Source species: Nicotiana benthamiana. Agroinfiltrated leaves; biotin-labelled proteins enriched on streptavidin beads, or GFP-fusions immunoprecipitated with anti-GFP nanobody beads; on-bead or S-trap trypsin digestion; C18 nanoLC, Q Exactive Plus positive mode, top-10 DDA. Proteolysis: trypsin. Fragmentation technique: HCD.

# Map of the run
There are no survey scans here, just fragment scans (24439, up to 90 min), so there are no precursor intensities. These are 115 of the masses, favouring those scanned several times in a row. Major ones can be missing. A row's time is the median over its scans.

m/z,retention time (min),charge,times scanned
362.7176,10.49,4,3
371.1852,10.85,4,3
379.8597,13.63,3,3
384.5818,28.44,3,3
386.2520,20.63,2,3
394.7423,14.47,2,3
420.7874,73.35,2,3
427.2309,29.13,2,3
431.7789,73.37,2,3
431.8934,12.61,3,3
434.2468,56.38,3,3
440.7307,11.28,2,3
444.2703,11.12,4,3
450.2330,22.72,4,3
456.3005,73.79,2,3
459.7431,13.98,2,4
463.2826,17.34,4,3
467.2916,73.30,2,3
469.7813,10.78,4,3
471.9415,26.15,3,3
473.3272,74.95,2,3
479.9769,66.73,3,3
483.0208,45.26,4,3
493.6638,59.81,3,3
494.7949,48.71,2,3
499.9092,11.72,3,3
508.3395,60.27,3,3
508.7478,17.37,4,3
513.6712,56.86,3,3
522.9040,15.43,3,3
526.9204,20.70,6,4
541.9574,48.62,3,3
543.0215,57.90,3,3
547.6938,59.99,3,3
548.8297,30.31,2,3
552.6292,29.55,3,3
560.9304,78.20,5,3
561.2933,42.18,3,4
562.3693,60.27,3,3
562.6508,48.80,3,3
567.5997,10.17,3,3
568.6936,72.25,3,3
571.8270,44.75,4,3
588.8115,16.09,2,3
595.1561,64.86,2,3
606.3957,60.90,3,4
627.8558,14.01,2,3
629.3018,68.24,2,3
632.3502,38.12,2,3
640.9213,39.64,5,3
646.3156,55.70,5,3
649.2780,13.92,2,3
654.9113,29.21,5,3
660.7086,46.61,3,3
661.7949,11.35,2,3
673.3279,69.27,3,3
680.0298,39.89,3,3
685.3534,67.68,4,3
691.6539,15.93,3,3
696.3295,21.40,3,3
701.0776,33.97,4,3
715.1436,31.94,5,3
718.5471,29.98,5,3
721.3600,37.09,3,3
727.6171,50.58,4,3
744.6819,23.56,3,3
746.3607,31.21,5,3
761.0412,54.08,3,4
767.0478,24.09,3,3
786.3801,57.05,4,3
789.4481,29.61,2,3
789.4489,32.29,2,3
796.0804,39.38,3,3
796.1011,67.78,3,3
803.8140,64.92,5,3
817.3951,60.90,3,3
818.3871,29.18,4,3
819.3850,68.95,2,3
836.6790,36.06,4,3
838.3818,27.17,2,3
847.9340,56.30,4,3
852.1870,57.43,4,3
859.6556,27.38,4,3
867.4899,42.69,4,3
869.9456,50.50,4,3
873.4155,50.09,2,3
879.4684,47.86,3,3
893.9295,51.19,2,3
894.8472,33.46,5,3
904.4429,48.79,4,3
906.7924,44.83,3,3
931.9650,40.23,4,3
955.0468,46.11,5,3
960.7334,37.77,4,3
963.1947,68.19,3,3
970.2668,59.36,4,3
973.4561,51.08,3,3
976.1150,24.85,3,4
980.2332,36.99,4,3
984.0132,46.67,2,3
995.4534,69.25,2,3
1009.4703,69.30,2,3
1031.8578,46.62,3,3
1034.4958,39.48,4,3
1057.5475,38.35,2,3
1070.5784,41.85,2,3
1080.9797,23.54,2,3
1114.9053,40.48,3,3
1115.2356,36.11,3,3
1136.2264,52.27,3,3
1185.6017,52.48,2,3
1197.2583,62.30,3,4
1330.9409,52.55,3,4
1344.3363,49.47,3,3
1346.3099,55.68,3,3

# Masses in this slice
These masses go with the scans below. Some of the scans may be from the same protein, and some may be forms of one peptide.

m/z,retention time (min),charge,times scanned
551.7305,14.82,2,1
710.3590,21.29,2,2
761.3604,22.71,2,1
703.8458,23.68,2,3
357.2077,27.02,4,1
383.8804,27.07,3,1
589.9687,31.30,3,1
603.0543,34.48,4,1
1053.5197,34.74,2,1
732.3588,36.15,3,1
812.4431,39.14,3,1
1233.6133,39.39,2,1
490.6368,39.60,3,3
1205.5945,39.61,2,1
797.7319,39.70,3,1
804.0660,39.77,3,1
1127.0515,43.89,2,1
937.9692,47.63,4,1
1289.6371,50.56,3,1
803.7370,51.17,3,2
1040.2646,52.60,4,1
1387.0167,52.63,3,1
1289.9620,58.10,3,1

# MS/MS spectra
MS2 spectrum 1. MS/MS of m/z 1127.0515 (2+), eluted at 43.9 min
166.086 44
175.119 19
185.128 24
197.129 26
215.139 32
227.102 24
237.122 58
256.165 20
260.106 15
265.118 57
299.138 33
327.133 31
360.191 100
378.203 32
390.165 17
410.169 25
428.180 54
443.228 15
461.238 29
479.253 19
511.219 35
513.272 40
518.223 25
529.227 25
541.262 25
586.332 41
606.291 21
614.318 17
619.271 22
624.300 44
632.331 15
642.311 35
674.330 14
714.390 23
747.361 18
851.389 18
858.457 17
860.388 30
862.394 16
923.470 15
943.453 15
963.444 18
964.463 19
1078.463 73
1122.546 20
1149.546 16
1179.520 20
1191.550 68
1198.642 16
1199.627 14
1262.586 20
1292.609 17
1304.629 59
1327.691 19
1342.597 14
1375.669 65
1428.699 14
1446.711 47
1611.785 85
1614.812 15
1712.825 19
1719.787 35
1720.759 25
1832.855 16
Top candidate: LTYYTPEYQTKDTDILAAF (90%)
Protein: Ribulose bisphosphate carboxylase large chain (rbcL, Q3C1J4, Nicotiana sylvestris)
Fragment matches: 360.191 -> b3-H2O, 1611.785 -> y14, 237.122 -> y2, 428.180 -> TYY internal, 624.300 -> b5-H2O, 166.086 -> y1, 513.272 -> a4, 642.311 -> b5, 215.139 -> b2, 378.203 -> b3, 860.388 -> b14++, 197.129 -> b2-H2O, 518.223 -> PEYQ internal, 529.227 -> TYYT internal, 410.169 -> TYY-H2O internal, 541.262 -> b4, 619.271 -> PEYQT internal, 256.165 -> LAA internal, 1712.825 -> y15, 964.463 -> b16-H2O++, 851.389 -> b14-H2O++, 747.361 -> PEYQTK internal, 390.165 -> PEY internal, 614.318 -> a5, 1832.855 -> b15

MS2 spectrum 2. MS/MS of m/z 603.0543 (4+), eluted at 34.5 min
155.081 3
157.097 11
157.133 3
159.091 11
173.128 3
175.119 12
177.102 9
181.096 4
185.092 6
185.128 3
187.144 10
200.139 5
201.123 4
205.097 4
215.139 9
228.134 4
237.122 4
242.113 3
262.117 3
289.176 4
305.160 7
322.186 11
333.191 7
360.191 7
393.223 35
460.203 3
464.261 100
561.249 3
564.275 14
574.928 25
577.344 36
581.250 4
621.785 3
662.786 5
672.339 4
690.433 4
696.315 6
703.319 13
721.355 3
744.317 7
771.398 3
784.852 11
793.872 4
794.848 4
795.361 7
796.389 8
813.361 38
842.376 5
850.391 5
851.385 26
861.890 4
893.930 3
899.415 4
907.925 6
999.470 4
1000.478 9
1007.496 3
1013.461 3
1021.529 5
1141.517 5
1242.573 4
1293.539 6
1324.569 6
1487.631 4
Against scan 1, the neutral mass is about 156.10 Da heavier. Recurring here: that scan's b2. Shifted by that mass: scan 1's y1 to 322.186 (y2 here), y2 to 393.223 (y3 here).
Top candidate: LTYYTPEYQTKDTDILAAFR (90%)
Protein: Ribulose bisphosphate carboxylase large chain (rbcL, Q3C1J4, Nicotiana sylvestris)
Fragment matches: 464.261 -> y4, 577.344 -> y5, 393.223 -> y3, 851.385 -> b14-H2O++, 175.119 -> y1, 322.186 -> y2, 187.144 -> a2, 215.139 -> b2, 1000.478 -> b17-NH3++, 305.160 -> y2-NH3, 360.191 -> b3-H2O, 907.925 -> b15-H2O++, 1021.529 -> y9, 850.391 -> b7-H2O, 1141.517 -> b9-H2O, 1242.573 -> b10-H2O, 793.872 -> b13-H2O++, 289.176 -> y5++, 690.433 -> y6, 157.133 -> LA-CO internal, 460.203 -> KDTD internal, 1007.496 -> y17-H2O++, 1013.461 -> b8-H2O, 185.128 -> LA internal, 771.398 -> y13++, 721.355 -> b6-H2O

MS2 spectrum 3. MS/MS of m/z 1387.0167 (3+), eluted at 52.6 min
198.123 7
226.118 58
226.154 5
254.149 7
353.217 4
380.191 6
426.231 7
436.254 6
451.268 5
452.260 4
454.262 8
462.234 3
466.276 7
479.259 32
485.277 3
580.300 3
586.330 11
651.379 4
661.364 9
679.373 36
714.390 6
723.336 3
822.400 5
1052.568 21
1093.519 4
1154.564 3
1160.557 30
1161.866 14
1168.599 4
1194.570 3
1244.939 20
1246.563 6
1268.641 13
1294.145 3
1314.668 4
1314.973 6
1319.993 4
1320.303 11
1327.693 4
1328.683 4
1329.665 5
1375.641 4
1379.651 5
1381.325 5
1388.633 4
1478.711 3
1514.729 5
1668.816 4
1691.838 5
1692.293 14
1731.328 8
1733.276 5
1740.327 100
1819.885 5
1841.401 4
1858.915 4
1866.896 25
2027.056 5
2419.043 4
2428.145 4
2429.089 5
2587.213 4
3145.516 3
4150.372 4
Top candidate: VTPQPGVPPEEAGAAVAAESSTGIWTTVWTDGLTSLDRYK as its M+1 isotope (90%)
Protein: a variant or close relative of Ribulose bisphosphate carboxylase large chain (rbcL, Q3C1J4, Nicotiana sylvestris)
Fragment matches: 1740.327 -> y33++, 226.118 -> PQ internal, 679.373 -> b7, 479.259 -> PQPGV internal, 1866.896 -> y36++, 1052.568 -> y9, 1268.641 -> y11, 661.364 -> b7-H2O, 1731.328 -> y33-H2O++, 426.231 -> b4, 466.276 -> y3, 198.123 -> PQ-CO internal, 254.149 -> PGV internal, 380.191 -> PQPG internal, 1691.838 -> y32++, 1329.665 -> y24++, 2587.213 -> y23, 651.379 -> a7, 1858.915 -> b20, 580.300 -> b6, 1478.711 -> y28++, 1294.145 -> y23++, 3145.516 -> b32-H2O

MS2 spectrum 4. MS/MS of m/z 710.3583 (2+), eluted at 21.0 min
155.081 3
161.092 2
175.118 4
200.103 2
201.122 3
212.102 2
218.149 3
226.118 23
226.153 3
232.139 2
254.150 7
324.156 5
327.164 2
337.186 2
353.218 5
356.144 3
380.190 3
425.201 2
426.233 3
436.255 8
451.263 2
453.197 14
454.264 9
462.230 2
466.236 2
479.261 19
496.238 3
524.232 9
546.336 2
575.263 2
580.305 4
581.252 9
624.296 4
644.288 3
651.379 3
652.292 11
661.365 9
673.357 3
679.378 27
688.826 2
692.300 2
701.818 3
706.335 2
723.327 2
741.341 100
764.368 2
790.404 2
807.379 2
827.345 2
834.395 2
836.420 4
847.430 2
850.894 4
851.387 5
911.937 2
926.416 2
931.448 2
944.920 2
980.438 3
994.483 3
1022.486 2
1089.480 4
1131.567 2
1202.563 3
Top candidate: VTPQPGVPPEEAGAA (99%)
Protein: Ribulose bisphosphate carboxylase large chain (rbcL, Q3C1J4, Nicotiana sylvestris)
Fragment matches: 741.341 -> y8, 679.378 -> b7, 226.118 -> PQ internal, 479.261 -> PQPGV internal, 453.197 -> PPEE internal, 524.232 -> PPEEA internal, 661.365 -> b7-H2O, 581.252 -> PPEEAG internal, 254.150 -> PGV internal, 324.156 -> PPE internal, 580.305 -> b6, 994.483 -> y11, 426.233 -> b4, 155.081 -> PG internal, 644.288 -> y7, 380.190 -> PQPG internal, 651.379 -> a7, 356.144 -> PEE internal, 201.122 -> b2, 1202.563 -> y13-NH3, 723.327 -> y8-H2O, 200.103 -> y3-H2O, 161.092 -> y2, 327.164 -> TPQ internal, 1131.567 -> b11

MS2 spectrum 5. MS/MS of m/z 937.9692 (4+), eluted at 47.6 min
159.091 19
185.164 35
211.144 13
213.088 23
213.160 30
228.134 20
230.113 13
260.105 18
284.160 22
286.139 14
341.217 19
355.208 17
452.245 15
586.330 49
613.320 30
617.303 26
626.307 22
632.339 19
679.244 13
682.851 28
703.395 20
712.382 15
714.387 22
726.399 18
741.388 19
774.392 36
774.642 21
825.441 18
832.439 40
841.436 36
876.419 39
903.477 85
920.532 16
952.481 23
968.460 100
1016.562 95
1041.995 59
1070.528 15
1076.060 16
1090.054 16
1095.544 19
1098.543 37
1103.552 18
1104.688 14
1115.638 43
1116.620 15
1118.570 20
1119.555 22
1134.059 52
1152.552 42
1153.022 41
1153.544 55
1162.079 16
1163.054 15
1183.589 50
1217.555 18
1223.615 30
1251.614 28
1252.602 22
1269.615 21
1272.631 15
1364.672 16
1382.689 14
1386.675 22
Top candidate: VLEDGVLDPETTIVAIFPSPMHYAGPTEVQWHAK as its M+1 isotope (90%)
Protein: sulfate adenylyltransferase (LOC104213769, A0A1U7VIE0, Nicotiana sylvestris)
Fragment matches: 968.460 -> y17++, 1041.995 -> y18++, 1134.059 -> y20++, 1183.589 -> y21++, 876.419 -> y15++, 1098.543 -> y19++, 841.436 -> b8, 185.164 -> a2, 613.320 -> b6, 1223.615 -> y11, 213.160 -> b2, 1251.614 -> b12-H2O, 1386.675 -> y12, 1269.615 -> b12, 159.091 -> imm W, 1095.544 -> y9, 726.399 -> b7, 355.208 -> y3, 1364.672 -> b13-H2O, 1382.689 -> b13

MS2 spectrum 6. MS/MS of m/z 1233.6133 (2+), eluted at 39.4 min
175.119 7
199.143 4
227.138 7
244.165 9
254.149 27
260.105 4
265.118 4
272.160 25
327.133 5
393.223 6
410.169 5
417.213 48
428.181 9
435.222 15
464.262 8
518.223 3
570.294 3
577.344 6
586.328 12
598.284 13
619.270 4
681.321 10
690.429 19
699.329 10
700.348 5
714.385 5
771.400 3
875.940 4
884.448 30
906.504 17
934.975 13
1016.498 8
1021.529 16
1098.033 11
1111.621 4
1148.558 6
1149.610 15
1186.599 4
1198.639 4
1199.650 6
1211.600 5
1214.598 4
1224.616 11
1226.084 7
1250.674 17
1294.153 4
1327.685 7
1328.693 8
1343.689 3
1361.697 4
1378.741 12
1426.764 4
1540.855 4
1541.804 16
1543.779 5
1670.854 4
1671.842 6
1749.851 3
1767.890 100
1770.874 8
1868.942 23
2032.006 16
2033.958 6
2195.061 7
Compared with scan 2, the neutral mass is about 57.02 Da heavier. Recurring here: that scan's y1, y3, y4, y5, y6, y9 and y13++. Moved by the same mass: scan 2's b2 to 272.160.
Top candidate: [+57.0215]-LTYYTPEYQTKDTDILAAFR (85%)
Protein: Ribulose bisphosphate carboxylase large chain (rbcL, Q3C1J4, Nicotiana sylvestris)
Fragment matches: 1767.890 -> y15, 417.213 -> b3-H2O, 884.448 -> y15++, 254.149 -> b2-H2O, 272.160 -> b2, 1868.942 -> y16, 690.429 -> y6, 906.504 -> y8, 1250.674 -> y11, 2032.006 -> y17, 1541.804 -> y13, 1021.529 -> y9, 435.222 -> b3, 1149.610 -> y10, 598.284 -> b4, 934.975 -> y16++, 1378.741 -> y12, 1098.033 -> y18++, 1224.616 -> precursor-H2O++, 681.321 -> b5-H2O, 699.329 -> b5, 428.181 -> TYY internal, 244.165 -> a2, 1016.498 -> y17++, 464.262 -> y4, 2195.061 -> y18, 175.119 -> y1, 393.223 -> y3, 1148.558 -> y19++, 577.344 -> y5, 410.169 -> TYY-H2O internal, 327.133 -> YY internal, 265.118 -> TY internal, 1361.697 -> y12-NH3, 1670.854 -> y14, 619.270 -> PEYQT internal, 875.940 -> y15-NH3++, 771.400 -> y13++, 570.294 -> a4, 518.223 -> PEYQ internal

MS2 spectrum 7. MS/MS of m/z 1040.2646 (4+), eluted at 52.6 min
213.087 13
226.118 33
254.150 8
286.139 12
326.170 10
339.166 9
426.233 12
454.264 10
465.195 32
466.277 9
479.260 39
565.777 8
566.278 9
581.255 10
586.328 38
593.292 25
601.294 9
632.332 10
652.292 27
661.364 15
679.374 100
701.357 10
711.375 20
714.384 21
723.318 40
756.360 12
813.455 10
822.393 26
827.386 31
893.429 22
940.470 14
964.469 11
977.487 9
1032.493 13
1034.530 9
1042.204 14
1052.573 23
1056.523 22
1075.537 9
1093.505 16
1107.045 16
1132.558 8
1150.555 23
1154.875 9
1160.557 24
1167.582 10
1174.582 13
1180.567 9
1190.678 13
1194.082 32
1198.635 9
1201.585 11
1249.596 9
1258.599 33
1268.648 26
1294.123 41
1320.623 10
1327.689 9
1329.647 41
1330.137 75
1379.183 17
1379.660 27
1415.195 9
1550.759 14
Top candidate: VTPQPGVPPEEAGAAVAAESSTGIWTTVWTDGLTSLDRYK (90%)
Protein: a variant or close relative of Ribulose bisphosphate carboxylase large chain (rbcL, Q3C1J4, Nicotiana sylvestris)
Fragment matches: 679.374 -> b7, 1330.137 -> y24++ iso1, 1294.123 -> y23++, 1329.647 -> y24++, 479.260 -> PQPGV internal, 1258.599 -> y22++, 1194.082 -> y21++, 1268.648 -> y11, 1160.557 -> y33+++, 1052.573 -> y9, 1150.555 -> y10-NH3, 1056.523 -> y18++, 1379.183 -> y25++, 1107.045 -> y19++, 661.364 -> b7-H2O, 286.139 -> DGL internal, 426.233 -> b4, 1167.582 -> y10, 581.255 -> PPEEAG internal, 1320.623 -> y24-H2O++, 466.277 -> y3, 1249.596 -> y22-H2O++, 254.150 -> PGV internal

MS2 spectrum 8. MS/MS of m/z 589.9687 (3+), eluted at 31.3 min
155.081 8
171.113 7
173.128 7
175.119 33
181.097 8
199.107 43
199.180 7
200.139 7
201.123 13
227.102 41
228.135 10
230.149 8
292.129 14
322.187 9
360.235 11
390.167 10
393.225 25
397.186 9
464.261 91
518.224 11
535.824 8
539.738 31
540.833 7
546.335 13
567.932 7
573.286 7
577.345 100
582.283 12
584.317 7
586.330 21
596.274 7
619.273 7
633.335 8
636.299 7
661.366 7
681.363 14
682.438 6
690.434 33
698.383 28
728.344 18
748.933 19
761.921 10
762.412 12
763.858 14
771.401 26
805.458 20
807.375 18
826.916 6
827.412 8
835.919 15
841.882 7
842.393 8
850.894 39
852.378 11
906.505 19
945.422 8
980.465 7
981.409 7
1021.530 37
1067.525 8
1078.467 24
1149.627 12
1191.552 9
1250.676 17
Compared with scan 2, this peptide measures about 641.30 Da lighter. The peaks in common include that scan's y1, y2, y3, y4, y5, y6, y9 and y13++.
Top candidate: PEYQTKDTDILAAFR (99%)
Protein: Ribulose bisphosphate carboxylase large chain (rbcL, Q3C1J4, Nicotiana sylvestris)
Fragment matches: 577.345 -> y5, 464.261 -> y4, 199.107 -> a2, 227.102 -> b2, 1021.530 -> y9, 175.119 -> y1, 690.434 -> y6, 539.738 -> b9++, 771.401 -> y13++, 393.225 -> y3, 1078.467 -> b9, 805.458 -> y7, 906.505 -> y8, 1250.676 -> y11, 835.919 -> y14++, 292.129 -> YQ internal, 681.363 -> y12-NH3++, 1149.627 -> y10, 518.224 -> b4, 390.167 -> b3, 1191.552 -> b10, 322.187 -> y2, 827.412 -> y14-NH3++, 945.422 -> b8-H2O, 230.149 -> TK internal, 619.273 -> b5, 596.274 -> b10++, 826.916 -> y14-H2O++

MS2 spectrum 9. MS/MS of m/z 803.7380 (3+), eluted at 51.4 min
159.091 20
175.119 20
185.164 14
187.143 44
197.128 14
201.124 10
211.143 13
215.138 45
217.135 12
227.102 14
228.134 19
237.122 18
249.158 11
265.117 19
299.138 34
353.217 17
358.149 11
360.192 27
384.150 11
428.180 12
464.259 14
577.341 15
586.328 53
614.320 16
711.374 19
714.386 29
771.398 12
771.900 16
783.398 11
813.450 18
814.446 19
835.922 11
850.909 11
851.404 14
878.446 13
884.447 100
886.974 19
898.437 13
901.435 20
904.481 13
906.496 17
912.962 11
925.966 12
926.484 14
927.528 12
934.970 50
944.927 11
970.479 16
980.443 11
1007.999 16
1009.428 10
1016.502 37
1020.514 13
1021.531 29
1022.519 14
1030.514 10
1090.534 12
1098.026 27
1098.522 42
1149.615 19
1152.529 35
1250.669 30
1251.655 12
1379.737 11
The same neutral mass as scan 2, at another charge, but 17 min later. The peaks in common include that scan's b2, y1, y4, y5, y9 and y13++.
Top candidate: LTYYTPEYQTKDTDILAAFR (99%)
Protein: Ribulose bisphosphate carboxylase large chain (rbcL, Q3C1J4, Nicotiana sylvestris)
Fragment matches: 884.447 -> y15++, 934.970 -> y16++, 215.138 -> b2, 187.143 -> a2, 1098.522 -> y18++ iso1, 1016.502 -> y17++, 1250.669 -> y11, 1021.531 -> y9, 360.192 -> b3-H2O, 1098.026 -> y18++, 175.119 -> y1, 1149.615 -> y10, 265.117 -> TY internal, 237.122 -> TY-CO internal, 906.496 -> y8, 1007.999 -> y17-NH3++, 771.900 -> y13++ iso1, 577.341 -> y5, 197.128 -> b2-H2O, 227.102 -> PE internal, 464.259 -> y4, 771.398 -> y13++, 925.966 -> y16-H2O++, 428.180 -> TYY internal, 835.922 -> y14++

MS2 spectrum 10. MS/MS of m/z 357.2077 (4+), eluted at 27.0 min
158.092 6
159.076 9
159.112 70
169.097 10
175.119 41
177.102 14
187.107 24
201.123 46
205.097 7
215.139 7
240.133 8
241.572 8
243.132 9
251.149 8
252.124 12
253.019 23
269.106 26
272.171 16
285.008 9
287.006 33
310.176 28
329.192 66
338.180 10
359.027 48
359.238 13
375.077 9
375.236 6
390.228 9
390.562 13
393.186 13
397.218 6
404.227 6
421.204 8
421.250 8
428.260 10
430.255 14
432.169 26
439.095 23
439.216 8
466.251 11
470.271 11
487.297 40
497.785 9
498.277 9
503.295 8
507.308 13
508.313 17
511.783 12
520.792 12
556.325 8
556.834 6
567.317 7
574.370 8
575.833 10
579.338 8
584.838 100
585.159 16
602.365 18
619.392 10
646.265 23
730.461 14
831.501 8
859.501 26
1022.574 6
Top candidate: ASVGFK[+42.0470]AGVKEYK (80%)
Protein: Ribulose bisphosphate carboxylase large chain (rbcL, Q3C1J4, Nicotiana sylvestris), if the peptide is right
Fragment matches: 584.838 -> y10++, 310.176 -> y2, 859.501 -> b9, 430.255 -> b9++, 390.562 -> y10+++ iso1, 575.833 -> y10-H2O++, 159.076 -> b2, 390.228 -> y10+++, 831.501 -> a9, 439.216 -> y3, 240.133 -> b3-H2O, 421.250 -> b9-H2O++, 556.325 -> y9++, 421.204 -> y3-H2O, 567.317 -> y4, 375.236 -> GFK[+42.0470] internal

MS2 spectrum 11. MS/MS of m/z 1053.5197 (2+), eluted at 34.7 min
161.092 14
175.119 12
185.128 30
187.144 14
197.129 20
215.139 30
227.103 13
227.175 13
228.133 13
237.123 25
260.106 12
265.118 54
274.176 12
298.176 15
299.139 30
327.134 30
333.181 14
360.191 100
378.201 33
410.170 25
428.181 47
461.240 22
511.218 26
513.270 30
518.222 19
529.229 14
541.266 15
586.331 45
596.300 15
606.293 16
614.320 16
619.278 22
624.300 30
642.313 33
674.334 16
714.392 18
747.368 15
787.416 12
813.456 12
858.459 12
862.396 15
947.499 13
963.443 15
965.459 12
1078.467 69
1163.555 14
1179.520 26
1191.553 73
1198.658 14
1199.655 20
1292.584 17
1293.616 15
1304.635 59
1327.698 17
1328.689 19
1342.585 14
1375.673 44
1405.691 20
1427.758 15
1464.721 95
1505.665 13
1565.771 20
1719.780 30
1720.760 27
Compared with scan 1, the neutral mass is about 147.06 Da lighter. Recurring here: scan 1's b2, b3, b4 and b5. Shifted by that mass: scan 1's y14 to 1464.721 (y13 here), y15 to 1565.771 (y14 here).
Top candidate: LTYYTPEYQTKDTDILAA (90%)
Protein: Ribulose bisphosphate carboxylase large chain (rbcL, Q3C1J4, Nicotiana sylvestris)
Fragment matches: 360.191 -> b3-H2O, 1464.721 -> y13, 428.181 -> TYY internal, 642.313 -> b5, 378.201 -> b3, 1719.780 -> b14, 215.139 -> b2, 624.300 -> b5-H2O, 513.270 -> a4, 410.170 -> TYY-H2O internal, 1565.771 -> y14, 197.129 -> b2-H2O, 518.222 -> PEYQ internal, 614.320 -> a5, 747.368 -> PEYQTK internal, 541.266 -> b4, 187.144 -> a2, 529.229 -> TYYT internal, 161.092 -> y2, 947.499 -> y9, 274.176 -> y3

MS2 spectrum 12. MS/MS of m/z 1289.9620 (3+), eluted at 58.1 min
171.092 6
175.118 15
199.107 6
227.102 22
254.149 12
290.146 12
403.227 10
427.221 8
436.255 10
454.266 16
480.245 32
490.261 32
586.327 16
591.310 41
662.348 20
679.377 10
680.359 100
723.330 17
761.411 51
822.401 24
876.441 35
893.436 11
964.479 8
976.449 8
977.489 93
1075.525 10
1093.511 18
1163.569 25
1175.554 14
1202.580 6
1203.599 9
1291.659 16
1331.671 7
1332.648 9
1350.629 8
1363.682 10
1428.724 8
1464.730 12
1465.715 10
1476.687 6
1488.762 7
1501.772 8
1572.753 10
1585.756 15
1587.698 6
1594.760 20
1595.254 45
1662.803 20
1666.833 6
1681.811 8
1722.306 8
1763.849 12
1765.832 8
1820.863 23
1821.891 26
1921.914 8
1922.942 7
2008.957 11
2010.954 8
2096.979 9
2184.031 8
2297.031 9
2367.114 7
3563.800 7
Top candidate: VTPQ[+0.9840]PGVPPEEAGAAVAAESSTGIWTTVWTDGLTSLDR (85%)
Protein: a variant or close relative of Ribulose bisphosphate carboxylase large chain (rbcL, Q3C1J4, Nicotiana sylvestris)
Fragment matches: 680.359 -> b7, 977.489 -> y9, 761.411 -> y7, 1595.254 -> y31++ iso1, 591.310 -> y5, 876.441 -> y8, 480.245 -> y9-H2O++, 490.261 -> y4, 1163.569 -> y10, 227.102 -> PQ[+0.9840] internal, 662.348 -> b7-H2O, 1594.760 -> y31++, 175.118 -> y1, 1585.756 -> y31-H2O++, 1175.554 -> y22-NH3++, 1464.730 -> y13, 254.149 -> PGV internal, 290.146 -> y2, 1363.682 -> y12, 403.227 -> y3, 1203.599 -> b12, 427.221 -> b4, 199.107 -> TP internal

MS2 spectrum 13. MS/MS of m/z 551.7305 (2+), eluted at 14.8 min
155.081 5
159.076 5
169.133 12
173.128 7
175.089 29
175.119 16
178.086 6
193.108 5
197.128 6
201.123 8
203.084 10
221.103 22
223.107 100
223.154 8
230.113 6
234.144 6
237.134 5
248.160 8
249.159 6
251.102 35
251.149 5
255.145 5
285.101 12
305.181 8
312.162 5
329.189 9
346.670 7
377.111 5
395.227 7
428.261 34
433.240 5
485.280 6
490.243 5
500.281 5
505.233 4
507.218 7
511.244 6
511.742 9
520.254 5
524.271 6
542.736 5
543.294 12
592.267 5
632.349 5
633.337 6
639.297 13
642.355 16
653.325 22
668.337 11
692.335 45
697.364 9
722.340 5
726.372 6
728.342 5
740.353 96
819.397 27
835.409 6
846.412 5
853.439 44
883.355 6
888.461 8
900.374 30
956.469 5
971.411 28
Top candidate: MAC[+57.0215]TDEFTK (99%)
Protein: a variant or close relative of xanthine dehydrogenase (LOC104224061, A0A1U7W5N1, Nicotiana sylvestris)
Fragment matches: 900.374 -> y7, 175.089 -> a2, 971.411 -> y8, 639.297 -> y5, 203.084 -> b2, 248.160 -> y2, 395.227 -> y3, 524.271 -> y4, 883.355 -> y7-NH3, 722.340 -> y6-H2O, 377.111 -> C[+57.0215]TD internal

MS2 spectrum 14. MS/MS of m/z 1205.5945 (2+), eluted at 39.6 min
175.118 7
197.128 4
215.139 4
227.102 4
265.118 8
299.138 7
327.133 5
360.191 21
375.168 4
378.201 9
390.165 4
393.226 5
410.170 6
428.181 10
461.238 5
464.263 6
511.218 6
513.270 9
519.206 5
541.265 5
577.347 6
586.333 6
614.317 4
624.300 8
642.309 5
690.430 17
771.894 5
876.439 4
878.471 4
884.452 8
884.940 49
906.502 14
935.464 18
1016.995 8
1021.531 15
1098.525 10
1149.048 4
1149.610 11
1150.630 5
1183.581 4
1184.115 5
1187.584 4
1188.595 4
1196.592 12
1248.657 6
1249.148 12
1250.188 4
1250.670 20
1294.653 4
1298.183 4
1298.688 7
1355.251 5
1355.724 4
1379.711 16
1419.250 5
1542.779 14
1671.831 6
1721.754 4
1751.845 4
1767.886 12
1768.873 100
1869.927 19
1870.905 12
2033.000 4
Relative to scan 9, this peptide measures about 0.98 Da heavier. Recurring here: that scan's b2, y1, y4, y5, y8, y9, y10 and y11. Moved by the same mass, divided by the ion's charge: scan 9's y13++ to 771.894, y15++ to 884.940, y16++ to 935.464, y17++ to 1016.995, y18++ to 1098.525.
Top candidate: LTYYTPEYQ[+0.9840]TKDTDILAAFR (99%)
Protein: Ribulose bisphosphate carboxylase large chain (rbcL, Q3C1J4, Nicotiana sylvestris)
Fragment matches: 1768.873 -> y15, 884.940 -> y15++, 360.191 -> b3-H2O, 1250.670 -> y11, 1869.927 -> y16, 935.464 -> y16++, 690.430 -> y6, 1379.711 -> y12, 1021.531 -> y9, 906.502 -> y8, 1542.779 -> y13, 1196.592 -> precursor-H2O++, 1149.610 -> y10, 428.181 -> TYY internal, 1098.525 -> y18++, 513.270 -> a4, 378.201 -> b3, 265.118 -> TY internal, 624.300 -> b5-H2O, 1016.995 -> y17++, 299.138 -> YY-CO internal, 175.118 -> y1, 464.263 -> y4, 410.170 -> TYY-H2O internal, 577.347 -> y5, 1671.831 -> y14, 327.133 -> YY internal, 771.894 -> y13++, 541.265 -> b4, 642.309 -> b5, 393.226 -> y3, 519.206 -> PEYQ[+0.9840] internal, 1751.845 -> y15-NH3, 215.139 -> b2, 2033.000 -> y17, 614.317 -> a5, 1149.048 -> y19++, 197.128 -> b2-H2O, 227.102 -> PE internal, 876.439 -> y15-NH3++, 390.165 -> PEY internal

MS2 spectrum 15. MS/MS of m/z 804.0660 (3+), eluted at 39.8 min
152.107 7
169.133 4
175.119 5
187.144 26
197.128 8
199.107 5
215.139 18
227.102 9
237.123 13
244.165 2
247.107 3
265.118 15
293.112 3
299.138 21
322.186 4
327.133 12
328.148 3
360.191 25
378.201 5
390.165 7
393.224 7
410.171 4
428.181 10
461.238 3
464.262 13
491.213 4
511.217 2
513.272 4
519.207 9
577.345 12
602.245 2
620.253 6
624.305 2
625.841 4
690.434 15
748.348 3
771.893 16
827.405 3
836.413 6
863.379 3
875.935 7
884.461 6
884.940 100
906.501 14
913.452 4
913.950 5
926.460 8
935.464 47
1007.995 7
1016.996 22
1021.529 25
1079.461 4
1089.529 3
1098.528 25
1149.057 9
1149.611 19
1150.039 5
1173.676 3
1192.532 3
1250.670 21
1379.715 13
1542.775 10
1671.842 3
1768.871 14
Same neutral mass as scan 14, in a different charge state and at about the same time. Recurring here: that scan's y13, y13++, y15, y15++, y16++, y17++, y18++ and y19++.
Top candidate: LTYYTPEYQ[+0.9840]TKDTDILAAFR (99%)
Protein: Ribulose bisphosphate carboxylase large chain (rbcL, Q3C1J4, Nicotiana sylvestris)
Fragment matches: 884.940 -> y15++, 935.464 -> y16++, 187.144 -> a2, 1098.528 -> y18++, 1021.529 -> y9, 360.191 -> b3-H2O, 1016.996 -> y17++, 299.138 -> YY-CO internal, 1250.670 -> y11, 215.139 -> b2, 771.893 -> y13++, 265.118 -> TY internal, 690.434 -> y6, 906.501 -> y8, 1768.871 -> y15, 237.123 -> TY-CO internal, 464.262 -> y4, 1379.715 -> y12, 577.345 -> y5, 327.133 -> YY internal, 1542.775 -> y13, 428.181 -> TYY internal, 519.207 -> PEYQ[+0.9840] internal, 227.102 -> PE internal, 1149.057 -> y19++, 197.128 -> b2-H2O, 926.460 -> y16-H2O++, 1007.995 -> y17-H2O++, 875.935 -> y15-H2O++, 393.224 -> y3, 390.165 -> PEY internal, 620.253 -> PEYQ[+0.9840]T internal, 836.413 -> y14++, 378.201 -> b3, 175.119 -> y1, 199.107 -> TP internal, 625.841 -> y11++, 322.186 -> y2, 410.171 -> TYY-H2O internal, 491.213 -> YTPE internal, 1089.529 -> y18-H2O++, 748.348 -> PEYQ[+0.9840]TK internal, 328.148 -> TPE internal, 247.107 -> TY-H2O internal, 293.112 -> EY internal, 827.405 -> y14-H2O++, 624.305 -> b5-H2O

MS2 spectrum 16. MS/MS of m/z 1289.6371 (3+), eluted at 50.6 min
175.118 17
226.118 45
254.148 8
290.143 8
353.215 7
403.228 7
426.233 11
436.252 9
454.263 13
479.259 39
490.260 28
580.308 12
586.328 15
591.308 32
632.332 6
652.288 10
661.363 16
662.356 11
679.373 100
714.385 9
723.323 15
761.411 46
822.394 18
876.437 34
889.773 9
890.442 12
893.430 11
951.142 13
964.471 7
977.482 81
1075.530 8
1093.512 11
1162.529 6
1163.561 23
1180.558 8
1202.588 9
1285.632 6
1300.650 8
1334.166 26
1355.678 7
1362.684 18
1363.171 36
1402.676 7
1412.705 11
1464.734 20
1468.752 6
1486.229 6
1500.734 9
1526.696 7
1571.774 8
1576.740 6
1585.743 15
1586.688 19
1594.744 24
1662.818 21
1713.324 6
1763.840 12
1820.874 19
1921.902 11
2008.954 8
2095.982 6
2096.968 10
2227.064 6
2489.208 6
Relative to scan 12, the neutral mass is about 0.97 Da lighter. Recurring here: that scan's y3, y4, y5, y7, y8, y9, y10 and y13. Moved by the same mass: scan 12's b7 to 679.373.
Top candidate: VTPQPGVPPEEAGAAVAAESSTGIWTTVWTDGLTSLDR (90%)
Protein: a variant or close relative of Ribulose bisphosphate carboxylase large chain (rbcL, Q3C1J4, Nicotiana sylvestris)
Fragment matches: 679.373 -> b7, 977.482 -> y9, 761.411 -> y7, 226.118 -> PQ internal, 479.259 -> PQPGV internal, 876.437 -> y8, 591.308 -> y5, 490.260 -> y4, 1163.561 -> y10, 1464.734 -> y13, 175.118 -> y1, 661.363 -> b7-H2O, 1585.743 -> y31-H2O++, 580.308 -> b6, 662.356 -> b7-NH3, 426.233 -> b4, 1202.588 -> b12, 290.143 -> y2, 254.148 -> PGV internal, 403.228 -> y3

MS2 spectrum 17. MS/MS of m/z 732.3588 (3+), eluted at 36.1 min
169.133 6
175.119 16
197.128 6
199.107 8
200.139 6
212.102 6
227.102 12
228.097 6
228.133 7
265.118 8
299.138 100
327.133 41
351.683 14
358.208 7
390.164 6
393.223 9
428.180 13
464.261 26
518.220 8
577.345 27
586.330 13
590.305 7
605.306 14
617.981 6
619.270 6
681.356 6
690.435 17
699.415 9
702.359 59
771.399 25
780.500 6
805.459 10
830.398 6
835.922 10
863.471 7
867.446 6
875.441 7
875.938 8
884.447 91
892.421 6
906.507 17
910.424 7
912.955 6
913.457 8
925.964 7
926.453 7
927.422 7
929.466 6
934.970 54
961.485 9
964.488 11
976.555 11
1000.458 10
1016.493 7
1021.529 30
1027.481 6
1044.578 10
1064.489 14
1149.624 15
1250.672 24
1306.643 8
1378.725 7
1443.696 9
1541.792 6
Against scan 2, this peptide measures about 214.13 Da lighter. The peaks in common include scan 2's y1, y3, y4, y5, y6, y9 and y13++.
Top candidate: YYTPEYQTKDTDILAAFR (99%)
Protein: Ribulose bisphosphate carboxylase large chain (rbcL, Q3C1J4, Nicotiana sylvestris)
Fragment matches: 299.138 -> a2, 884.447 -> y15++, 934.970 -> y16++, 327.133 -> b2, 1021.529 -> y9, 577.345 -> y5, 464.261 -> y4, 771.399 -> y13++, 1250.672 -> y11, 906.507 -> y8, 690.435 -> y6, 175.119 -> y1, 1149.624 -> y10, 428.180 -> b3, 227.102 -> PE internal, 835.922 -> y14++, 805.459 -> y7, 393.223 -> y3, 265.118 -> YT internal, 875.938 -> y15-NH3++, 199.107 -> TP internal, 518.220 -> PEYQ internal, 1378.725 -> y12, 925.964 -> y16-H2O++, 875.441 -> y15-H2O++, 926.453 -> y16-NH3++, 358.208 -> QTK internal, 1016.493 -> y17++, 619.270 -> PEYQT internal, 390.164 -> PEY internal, 681.356 -> y12-NH3++, 1541.792 -> y13

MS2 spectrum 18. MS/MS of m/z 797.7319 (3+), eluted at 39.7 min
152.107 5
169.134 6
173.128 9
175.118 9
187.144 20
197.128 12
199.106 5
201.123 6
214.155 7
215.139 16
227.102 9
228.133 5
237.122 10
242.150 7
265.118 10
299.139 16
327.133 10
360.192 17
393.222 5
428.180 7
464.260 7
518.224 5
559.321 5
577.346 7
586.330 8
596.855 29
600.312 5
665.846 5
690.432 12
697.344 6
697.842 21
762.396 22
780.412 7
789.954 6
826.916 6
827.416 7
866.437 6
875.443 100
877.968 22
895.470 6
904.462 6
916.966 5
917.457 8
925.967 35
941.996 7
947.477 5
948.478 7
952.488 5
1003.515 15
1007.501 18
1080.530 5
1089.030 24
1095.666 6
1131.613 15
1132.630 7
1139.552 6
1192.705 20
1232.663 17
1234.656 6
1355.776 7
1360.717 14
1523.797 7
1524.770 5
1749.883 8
Top candidate: LTYYTPEYQTKDTD[-18.0106]ILAAFR (35%) or LTYYTPEYQTKD[-18.0106]TDILAAFR (35%) or LTYYTPEYQTKDT[-18.0106]DILAAFR (15%)
Too few site-determining ions to place the modification firmly.
Protein: Ribulose bisphosphate carboxylase large chain (rbcL, Q3C1J4, Nicotiana sylvestris)
Fragment matches under the best match: 875.443 -> y15++, 925.967 -> y16++, 1089.030 -> y18++, 762.396 -> y13++, 187.144 -> a2, 1007.501 -> y17++, 1232.663 -> y11, 360.192 -> b3-H2O, 299.139 -> YY-CO internal, 215.139 -> b2, 1131.613 -> y10, 1003.515 -> y9, 1360.717 -> y12, 690.432 -> y6, 197.128 -> b2-H2O, 265.118 -> TY internal, 327.133 -> YY internal, 237.122 -> TY-CO internal, 227.102 -> PE internal, 175.118 -> y1, 917.457 -> y16-NH3++, 1749.883 -> y15, 428.180 -> TYY internal, 464.260 -> y4, 577.346 -> y5, 1523.797 -> y13, 827.416 -> y14++ iso1, 1139.552 -> y19++, 866.437 -> y15-H2O++, 826.916 -> y14++, 518.224 -> PEYQ internal, 916.966 -> y16-H2O++, 199.106 -> TP internal, 393.222 -> y3

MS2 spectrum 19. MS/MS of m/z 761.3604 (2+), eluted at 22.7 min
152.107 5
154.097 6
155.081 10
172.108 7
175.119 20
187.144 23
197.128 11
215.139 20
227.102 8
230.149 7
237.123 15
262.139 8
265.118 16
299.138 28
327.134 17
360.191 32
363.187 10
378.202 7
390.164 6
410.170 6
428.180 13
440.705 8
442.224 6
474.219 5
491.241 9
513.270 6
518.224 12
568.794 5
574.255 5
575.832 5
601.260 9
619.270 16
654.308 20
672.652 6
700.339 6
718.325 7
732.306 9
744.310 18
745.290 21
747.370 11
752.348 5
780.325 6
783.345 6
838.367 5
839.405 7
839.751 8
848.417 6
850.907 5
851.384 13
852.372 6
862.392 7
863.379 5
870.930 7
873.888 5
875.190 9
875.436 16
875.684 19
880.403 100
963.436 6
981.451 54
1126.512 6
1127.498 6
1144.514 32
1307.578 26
Compared with scan 11, this peptide measures about 584.32 Da lighter. Recurring here: that scan's b2 and b3. Moved by the same mass: that scan's y9 to 363.187 (y3 here), y13 to 880.403 (y7 here), y14 to 981.451 (y8 here).
Top candidate: LTYYTPEYQTKD (99%)
Protein: Ribulose bisphosphate carboxylase large chain (rbcL, Q3C1J4, Nicotiana sylvestris)
Fragment matches: 880.403 -> y7, 981.451 -> y8, 360.191 -> b3-H2O, 1144.514 -> y9, 299.138 -> YY-CO internal, 1307.578 -> y10, 187.144 -> a2, 215.139 -> b2, 654.308 -> y5, 327.134 -> YY internal, 265.118 -> TY internal, 619.270 -> PEYQT internal, 237.123 -> TY-CO internal, 428.180 -> TYY internal, 518.224 -> PEYQ internal, 747.370 -> PEYQTK internal, 197.128 -> b2-H2O, 363.187 -> y3, 491.241 -> y4, 227.102 -> PE internal, 262.139 -> y2, 440.705 -> y7++, 862.392 -> y7-H2O, 230.149 -> TK internal, 378.202 -> b3, 390.164 -> PEY internal, 783.345 -> y6, 410.170 -> TYY-H2O internal, 963.436 -> y8-H2O, 1127.498 -> y9-NH3, 1126.512 -> y9-H2O, 752.348 -> precursor-H2O++, 863.379 -> y7-NH3, 474.219 -> y4-NH3

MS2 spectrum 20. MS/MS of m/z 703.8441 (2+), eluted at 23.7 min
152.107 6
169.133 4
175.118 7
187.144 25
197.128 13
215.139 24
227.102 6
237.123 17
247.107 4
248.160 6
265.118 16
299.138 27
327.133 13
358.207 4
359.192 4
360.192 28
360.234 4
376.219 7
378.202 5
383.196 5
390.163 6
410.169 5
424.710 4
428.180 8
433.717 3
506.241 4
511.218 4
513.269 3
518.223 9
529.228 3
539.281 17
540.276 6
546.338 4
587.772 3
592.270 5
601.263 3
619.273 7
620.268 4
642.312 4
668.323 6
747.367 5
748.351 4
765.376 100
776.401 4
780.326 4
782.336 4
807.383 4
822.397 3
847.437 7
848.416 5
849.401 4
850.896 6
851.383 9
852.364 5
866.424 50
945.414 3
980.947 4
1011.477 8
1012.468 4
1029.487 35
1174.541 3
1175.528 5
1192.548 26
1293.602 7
Relative to scan 19, this peptide measures about 115.03 Da lighter. Shared peaks include scan 19's b2 and b3. Shifted by that mass: scan 19's y3 to 248.160 (y2 here), y4 to 376.219 (y3 here), y5 to 539.281 (y4 here), y6 to 668.323 (y5 here), y7 to 765.376 (y6 here).
Top candidate: LTYYTPEYQTK (99%)
Protein: Ribulose bisphosphate carboxylase large chain (rbcL, Q3C1J4, Nicotiana sylvestris)
Fragment matches: 765.376 -> y6, 866.424 -> y7, 1029.487 -> y8, 360.192 -> b3-H2O, 299.138 -> YY-CO internal, 1192.548 -> y9, 187.144 -> a2, 215.139 -> b2, 237.123 -> TY-CO internal, 539.281 -> y4, 265.118 -> TY internal, 327.133 -> YY internal, 197.128 -> b2-H2O, 518.223 -> PEYQ internal, 1011.477 -> y8-H2O, 428.180 -> TYY internal, 619.273 -> PEYQT internal, 376.219 -> y3, 1293.602 -> y10, 248.160 -> y2, 227.102 -> PE internal, 390.163 -> PEY internal, 668.323 -> y5, 383.196 -> y6++, 848.416 -> y7-H2O, 378.202 -> b3, 747.367 -> y6-H2O, 410.169 -> TYY-H2O internal, 1175.528 -> y9-NH3, 1012.468 -> y8-NH3, 849.401 -> y7-NH3, 748.351 -> y6-NH3, 642.312 -> b5, 359.192 -> y3-NH3, 424.710 -> y7-H2O++, 247.107 -> TY-H2O internal, 358.207 -> y3-H2O, 506.241 -> y8-H2O++, 433.717 -> y7++, 587.772 -> y9-H2O++, 529.228 -> TYYT internal, 1174.541 -> y9-H2O

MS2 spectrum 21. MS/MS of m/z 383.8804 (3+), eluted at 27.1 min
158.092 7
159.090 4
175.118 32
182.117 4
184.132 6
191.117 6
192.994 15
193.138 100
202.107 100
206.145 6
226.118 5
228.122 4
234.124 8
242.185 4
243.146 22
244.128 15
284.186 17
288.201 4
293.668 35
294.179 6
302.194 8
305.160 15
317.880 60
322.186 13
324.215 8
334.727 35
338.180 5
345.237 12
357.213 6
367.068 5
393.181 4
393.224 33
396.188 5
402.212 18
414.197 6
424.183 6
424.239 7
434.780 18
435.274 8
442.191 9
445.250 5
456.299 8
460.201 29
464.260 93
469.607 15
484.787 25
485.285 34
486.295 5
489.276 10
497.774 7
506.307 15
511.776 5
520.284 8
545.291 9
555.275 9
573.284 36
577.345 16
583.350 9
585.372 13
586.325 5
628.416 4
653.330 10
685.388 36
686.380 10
Relative to scan 8, this peptide measures about 618.26 Da lighter. Recurring here: scan 8's y1, y2, y3, y4 and y5. Moved by the same mass: scan 8's b9 to 460.201 (b4 here), b10 to 573.284 (b5 here).
Top candidate: KDTDILAAFR (99%)
Protein: Ribulose bisphosphate carboxylase large chain (rbcL, Q3C1J4, Nicotiana sylvestris)
Fragment matches: 464.260 -> y4, 573.284 -> b5, 393.224 -> y3, 175.118 -> y1, 460.201 -> b4, 577.345 -> y5, 244.128 -> b2, 305.160 -> y2-NH3, 322.186 -> y2, 555.275 -> b5-H2O, 442.191 -> b4-H2O, 545.291 -> a5, 158.092 -> y1-NH3, 226.118 -> b2-H2O

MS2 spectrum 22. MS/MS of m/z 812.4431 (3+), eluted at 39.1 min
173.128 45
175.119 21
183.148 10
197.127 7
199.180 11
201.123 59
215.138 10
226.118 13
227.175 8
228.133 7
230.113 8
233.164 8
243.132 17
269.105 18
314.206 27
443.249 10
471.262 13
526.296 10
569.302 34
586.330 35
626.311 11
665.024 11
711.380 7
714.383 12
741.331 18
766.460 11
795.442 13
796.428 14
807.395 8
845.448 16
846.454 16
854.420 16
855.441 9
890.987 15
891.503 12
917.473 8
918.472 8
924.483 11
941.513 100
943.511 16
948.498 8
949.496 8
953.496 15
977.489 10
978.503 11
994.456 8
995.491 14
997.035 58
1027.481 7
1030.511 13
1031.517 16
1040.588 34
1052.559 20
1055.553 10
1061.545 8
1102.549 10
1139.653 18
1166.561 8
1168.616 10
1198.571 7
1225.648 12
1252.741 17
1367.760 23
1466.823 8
Top candidate: SLIEPDGGSLVDLVVPENQRVAK (99%)
Protein: sulfate adenylyltransferase (LOC104213769, A0A1U7VIE0, Nicotiana sylvestris)
Fragment matches: 941.513 -> y8, 201.123 -> b2, 997.035 -> y19++, 173.128 -> a2, 1040.588 -> y9, 314.206 -> b3, 1367.760 -> y12, 1052.559 -> y20-H2O++, 1139.653 -> y10, 1252.741 -> y11, 243.132 -> IE internal, 890.987 -> y17++, 471.262 -> y8++, 924.483 -> y8-NH3, 199.180 -> LI-CO internal, 443.249 -> b4, 215.138 -> IE-CO internal, 1466.823 -> y13, 1061.545 -> y20++, 948.498 -> y18++, 227.175 -> LI internal, 197.127 -> VP internal

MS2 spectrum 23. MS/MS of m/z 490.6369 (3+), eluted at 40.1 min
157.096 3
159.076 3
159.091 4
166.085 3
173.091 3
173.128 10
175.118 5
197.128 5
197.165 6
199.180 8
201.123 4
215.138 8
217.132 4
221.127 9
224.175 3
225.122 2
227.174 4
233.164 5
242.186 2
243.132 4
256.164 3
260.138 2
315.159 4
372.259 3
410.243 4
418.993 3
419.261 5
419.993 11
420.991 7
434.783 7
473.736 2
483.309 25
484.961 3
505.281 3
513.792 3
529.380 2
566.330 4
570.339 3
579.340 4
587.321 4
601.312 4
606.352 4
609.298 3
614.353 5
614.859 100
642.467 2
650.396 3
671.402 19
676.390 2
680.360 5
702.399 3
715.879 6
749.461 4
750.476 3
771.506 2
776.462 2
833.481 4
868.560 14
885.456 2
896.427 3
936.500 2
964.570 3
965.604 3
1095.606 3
Top candidate: ELIFPPELLLRK as its M+2 isotope (99%)
Protein: xanthine dehydrogenase (LOC104224061, A0A1U7W5N1, Nicotiana sylvestris)
Fragment matches: 483.309 -> y8++, 868.560 -> y7, 215.138 -> a2, 434.783 -> y7++, 243.132 -> b2, 965.604 -> y8, 771.506 -> y6, 642.467 -> y5, 225.122 -> b2-H2O, 529.380 -> y4

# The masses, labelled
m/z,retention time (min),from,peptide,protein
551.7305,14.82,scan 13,MAC[+57.0215]TDEFTK,a variant or close relative of xanthine dehydrogenase (A0A1U7W5N1)
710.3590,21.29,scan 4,VTPQPGVPPEEAGAA,rbcL
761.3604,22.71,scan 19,LTYYTPEYQTKD,rbcL
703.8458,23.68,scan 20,LTYYTPEYQTK,rbcL
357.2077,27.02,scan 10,ASVGFK[+42.0470]AGVKEYK (uncertain),"rbcL, if the peptide is right"
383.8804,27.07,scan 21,KDTDILAAFR,rbcL
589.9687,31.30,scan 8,PEYQTKDTDILAAFR,rbcL
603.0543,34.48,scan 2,LTYYTPEYQTKDTDILAAFR,rbcL
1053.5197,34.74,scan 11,LTYYTPEYQTKDTDILAA,rbcL
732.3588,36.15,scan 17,YYTPEYQTKDTDILAAFR,rbcL
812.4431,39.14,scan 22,SLIEPDGGSLVDLVVPENQRVAK,sulfate adenylyltransferase (A0A1U7VIE0)
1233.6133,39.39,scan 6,[+57.0215]-LTYYTPEYQTKDTDILAAFR,rbcL
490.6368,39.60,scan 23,ELIFPPELLLRK as its M+2 isotope,xanthine dehydrogenase (A0A1U7W5N1)
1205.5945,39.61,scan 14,LTYYTPEYQ[+0.9840]TKDTDILAAFR,rbcL
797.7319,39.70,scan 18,LTYYTPEYQTKDTD[-18.0106]ILAAFR (site uncertain),rbcL
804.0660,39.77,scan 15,LTYYTPEYQ[+0.9840]TKDTDILAAFR,rbcL
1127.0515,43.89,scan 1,LTYYTPEYQTKDTDILAAF,rbcL
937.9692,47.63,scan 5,VLEDGVLDPETTIVAIFPSPMHYAGPTEVQWHAK as its M+1 isotope,sulfate adenylyltransferase (A0A1U7VIE0)
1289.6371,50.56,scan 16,VTPQPGVPPEEAGAAVAAESSTGIWTTVWTDGLTSLDR,a variant or close relative of rbcL
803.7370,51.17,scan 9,LTYYTPEYQTKDTDILAAFR,rbcL
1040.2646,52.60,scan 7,VTPQPGVPPEEAGAAVAAESSTGIWTTVWTDGLTSLDRYK,a variant or close relative of rbcL
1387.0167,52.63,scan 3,VTPQPGVPPEEAGAAVAAESSTGIWTTVWTDGLTSLDRYK as its M+1 isotope,a variant or close relative of rbcL
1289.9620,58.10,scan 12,VTPQ[+0.9840]PGVPPEEAGAAVAAESSTGIWTTVWTDGLTSLDR,a variant or close relative of rbcL

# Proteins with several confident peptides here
- Scans 1, 2, 3, 4, 6, 7, 8, 9, 11, 12, 14, 15, 16, 17, 18, 19, 20 and 21: 11 peptides of Ribulose bisphosphate carboxylase large chain (rbcL, Q3C1J4, Nicotiana sylvestris) or of its close relatives. Scan 10 may belong here too.
- Scans 5 and 22: 2 peptides of sulfate adenylyltransferase (LOC104213769, A0A1U7VIE0, Nicotiana sylvestris). These scans cover residues 73-95 and 327-360 of its 488 residues.
- Scans 13 and 23: 2 peptides of xanthine dehydrogenase (LOC104224061, A0A1U7W5N1, Nicotiana sylvestris) or of its close relatives.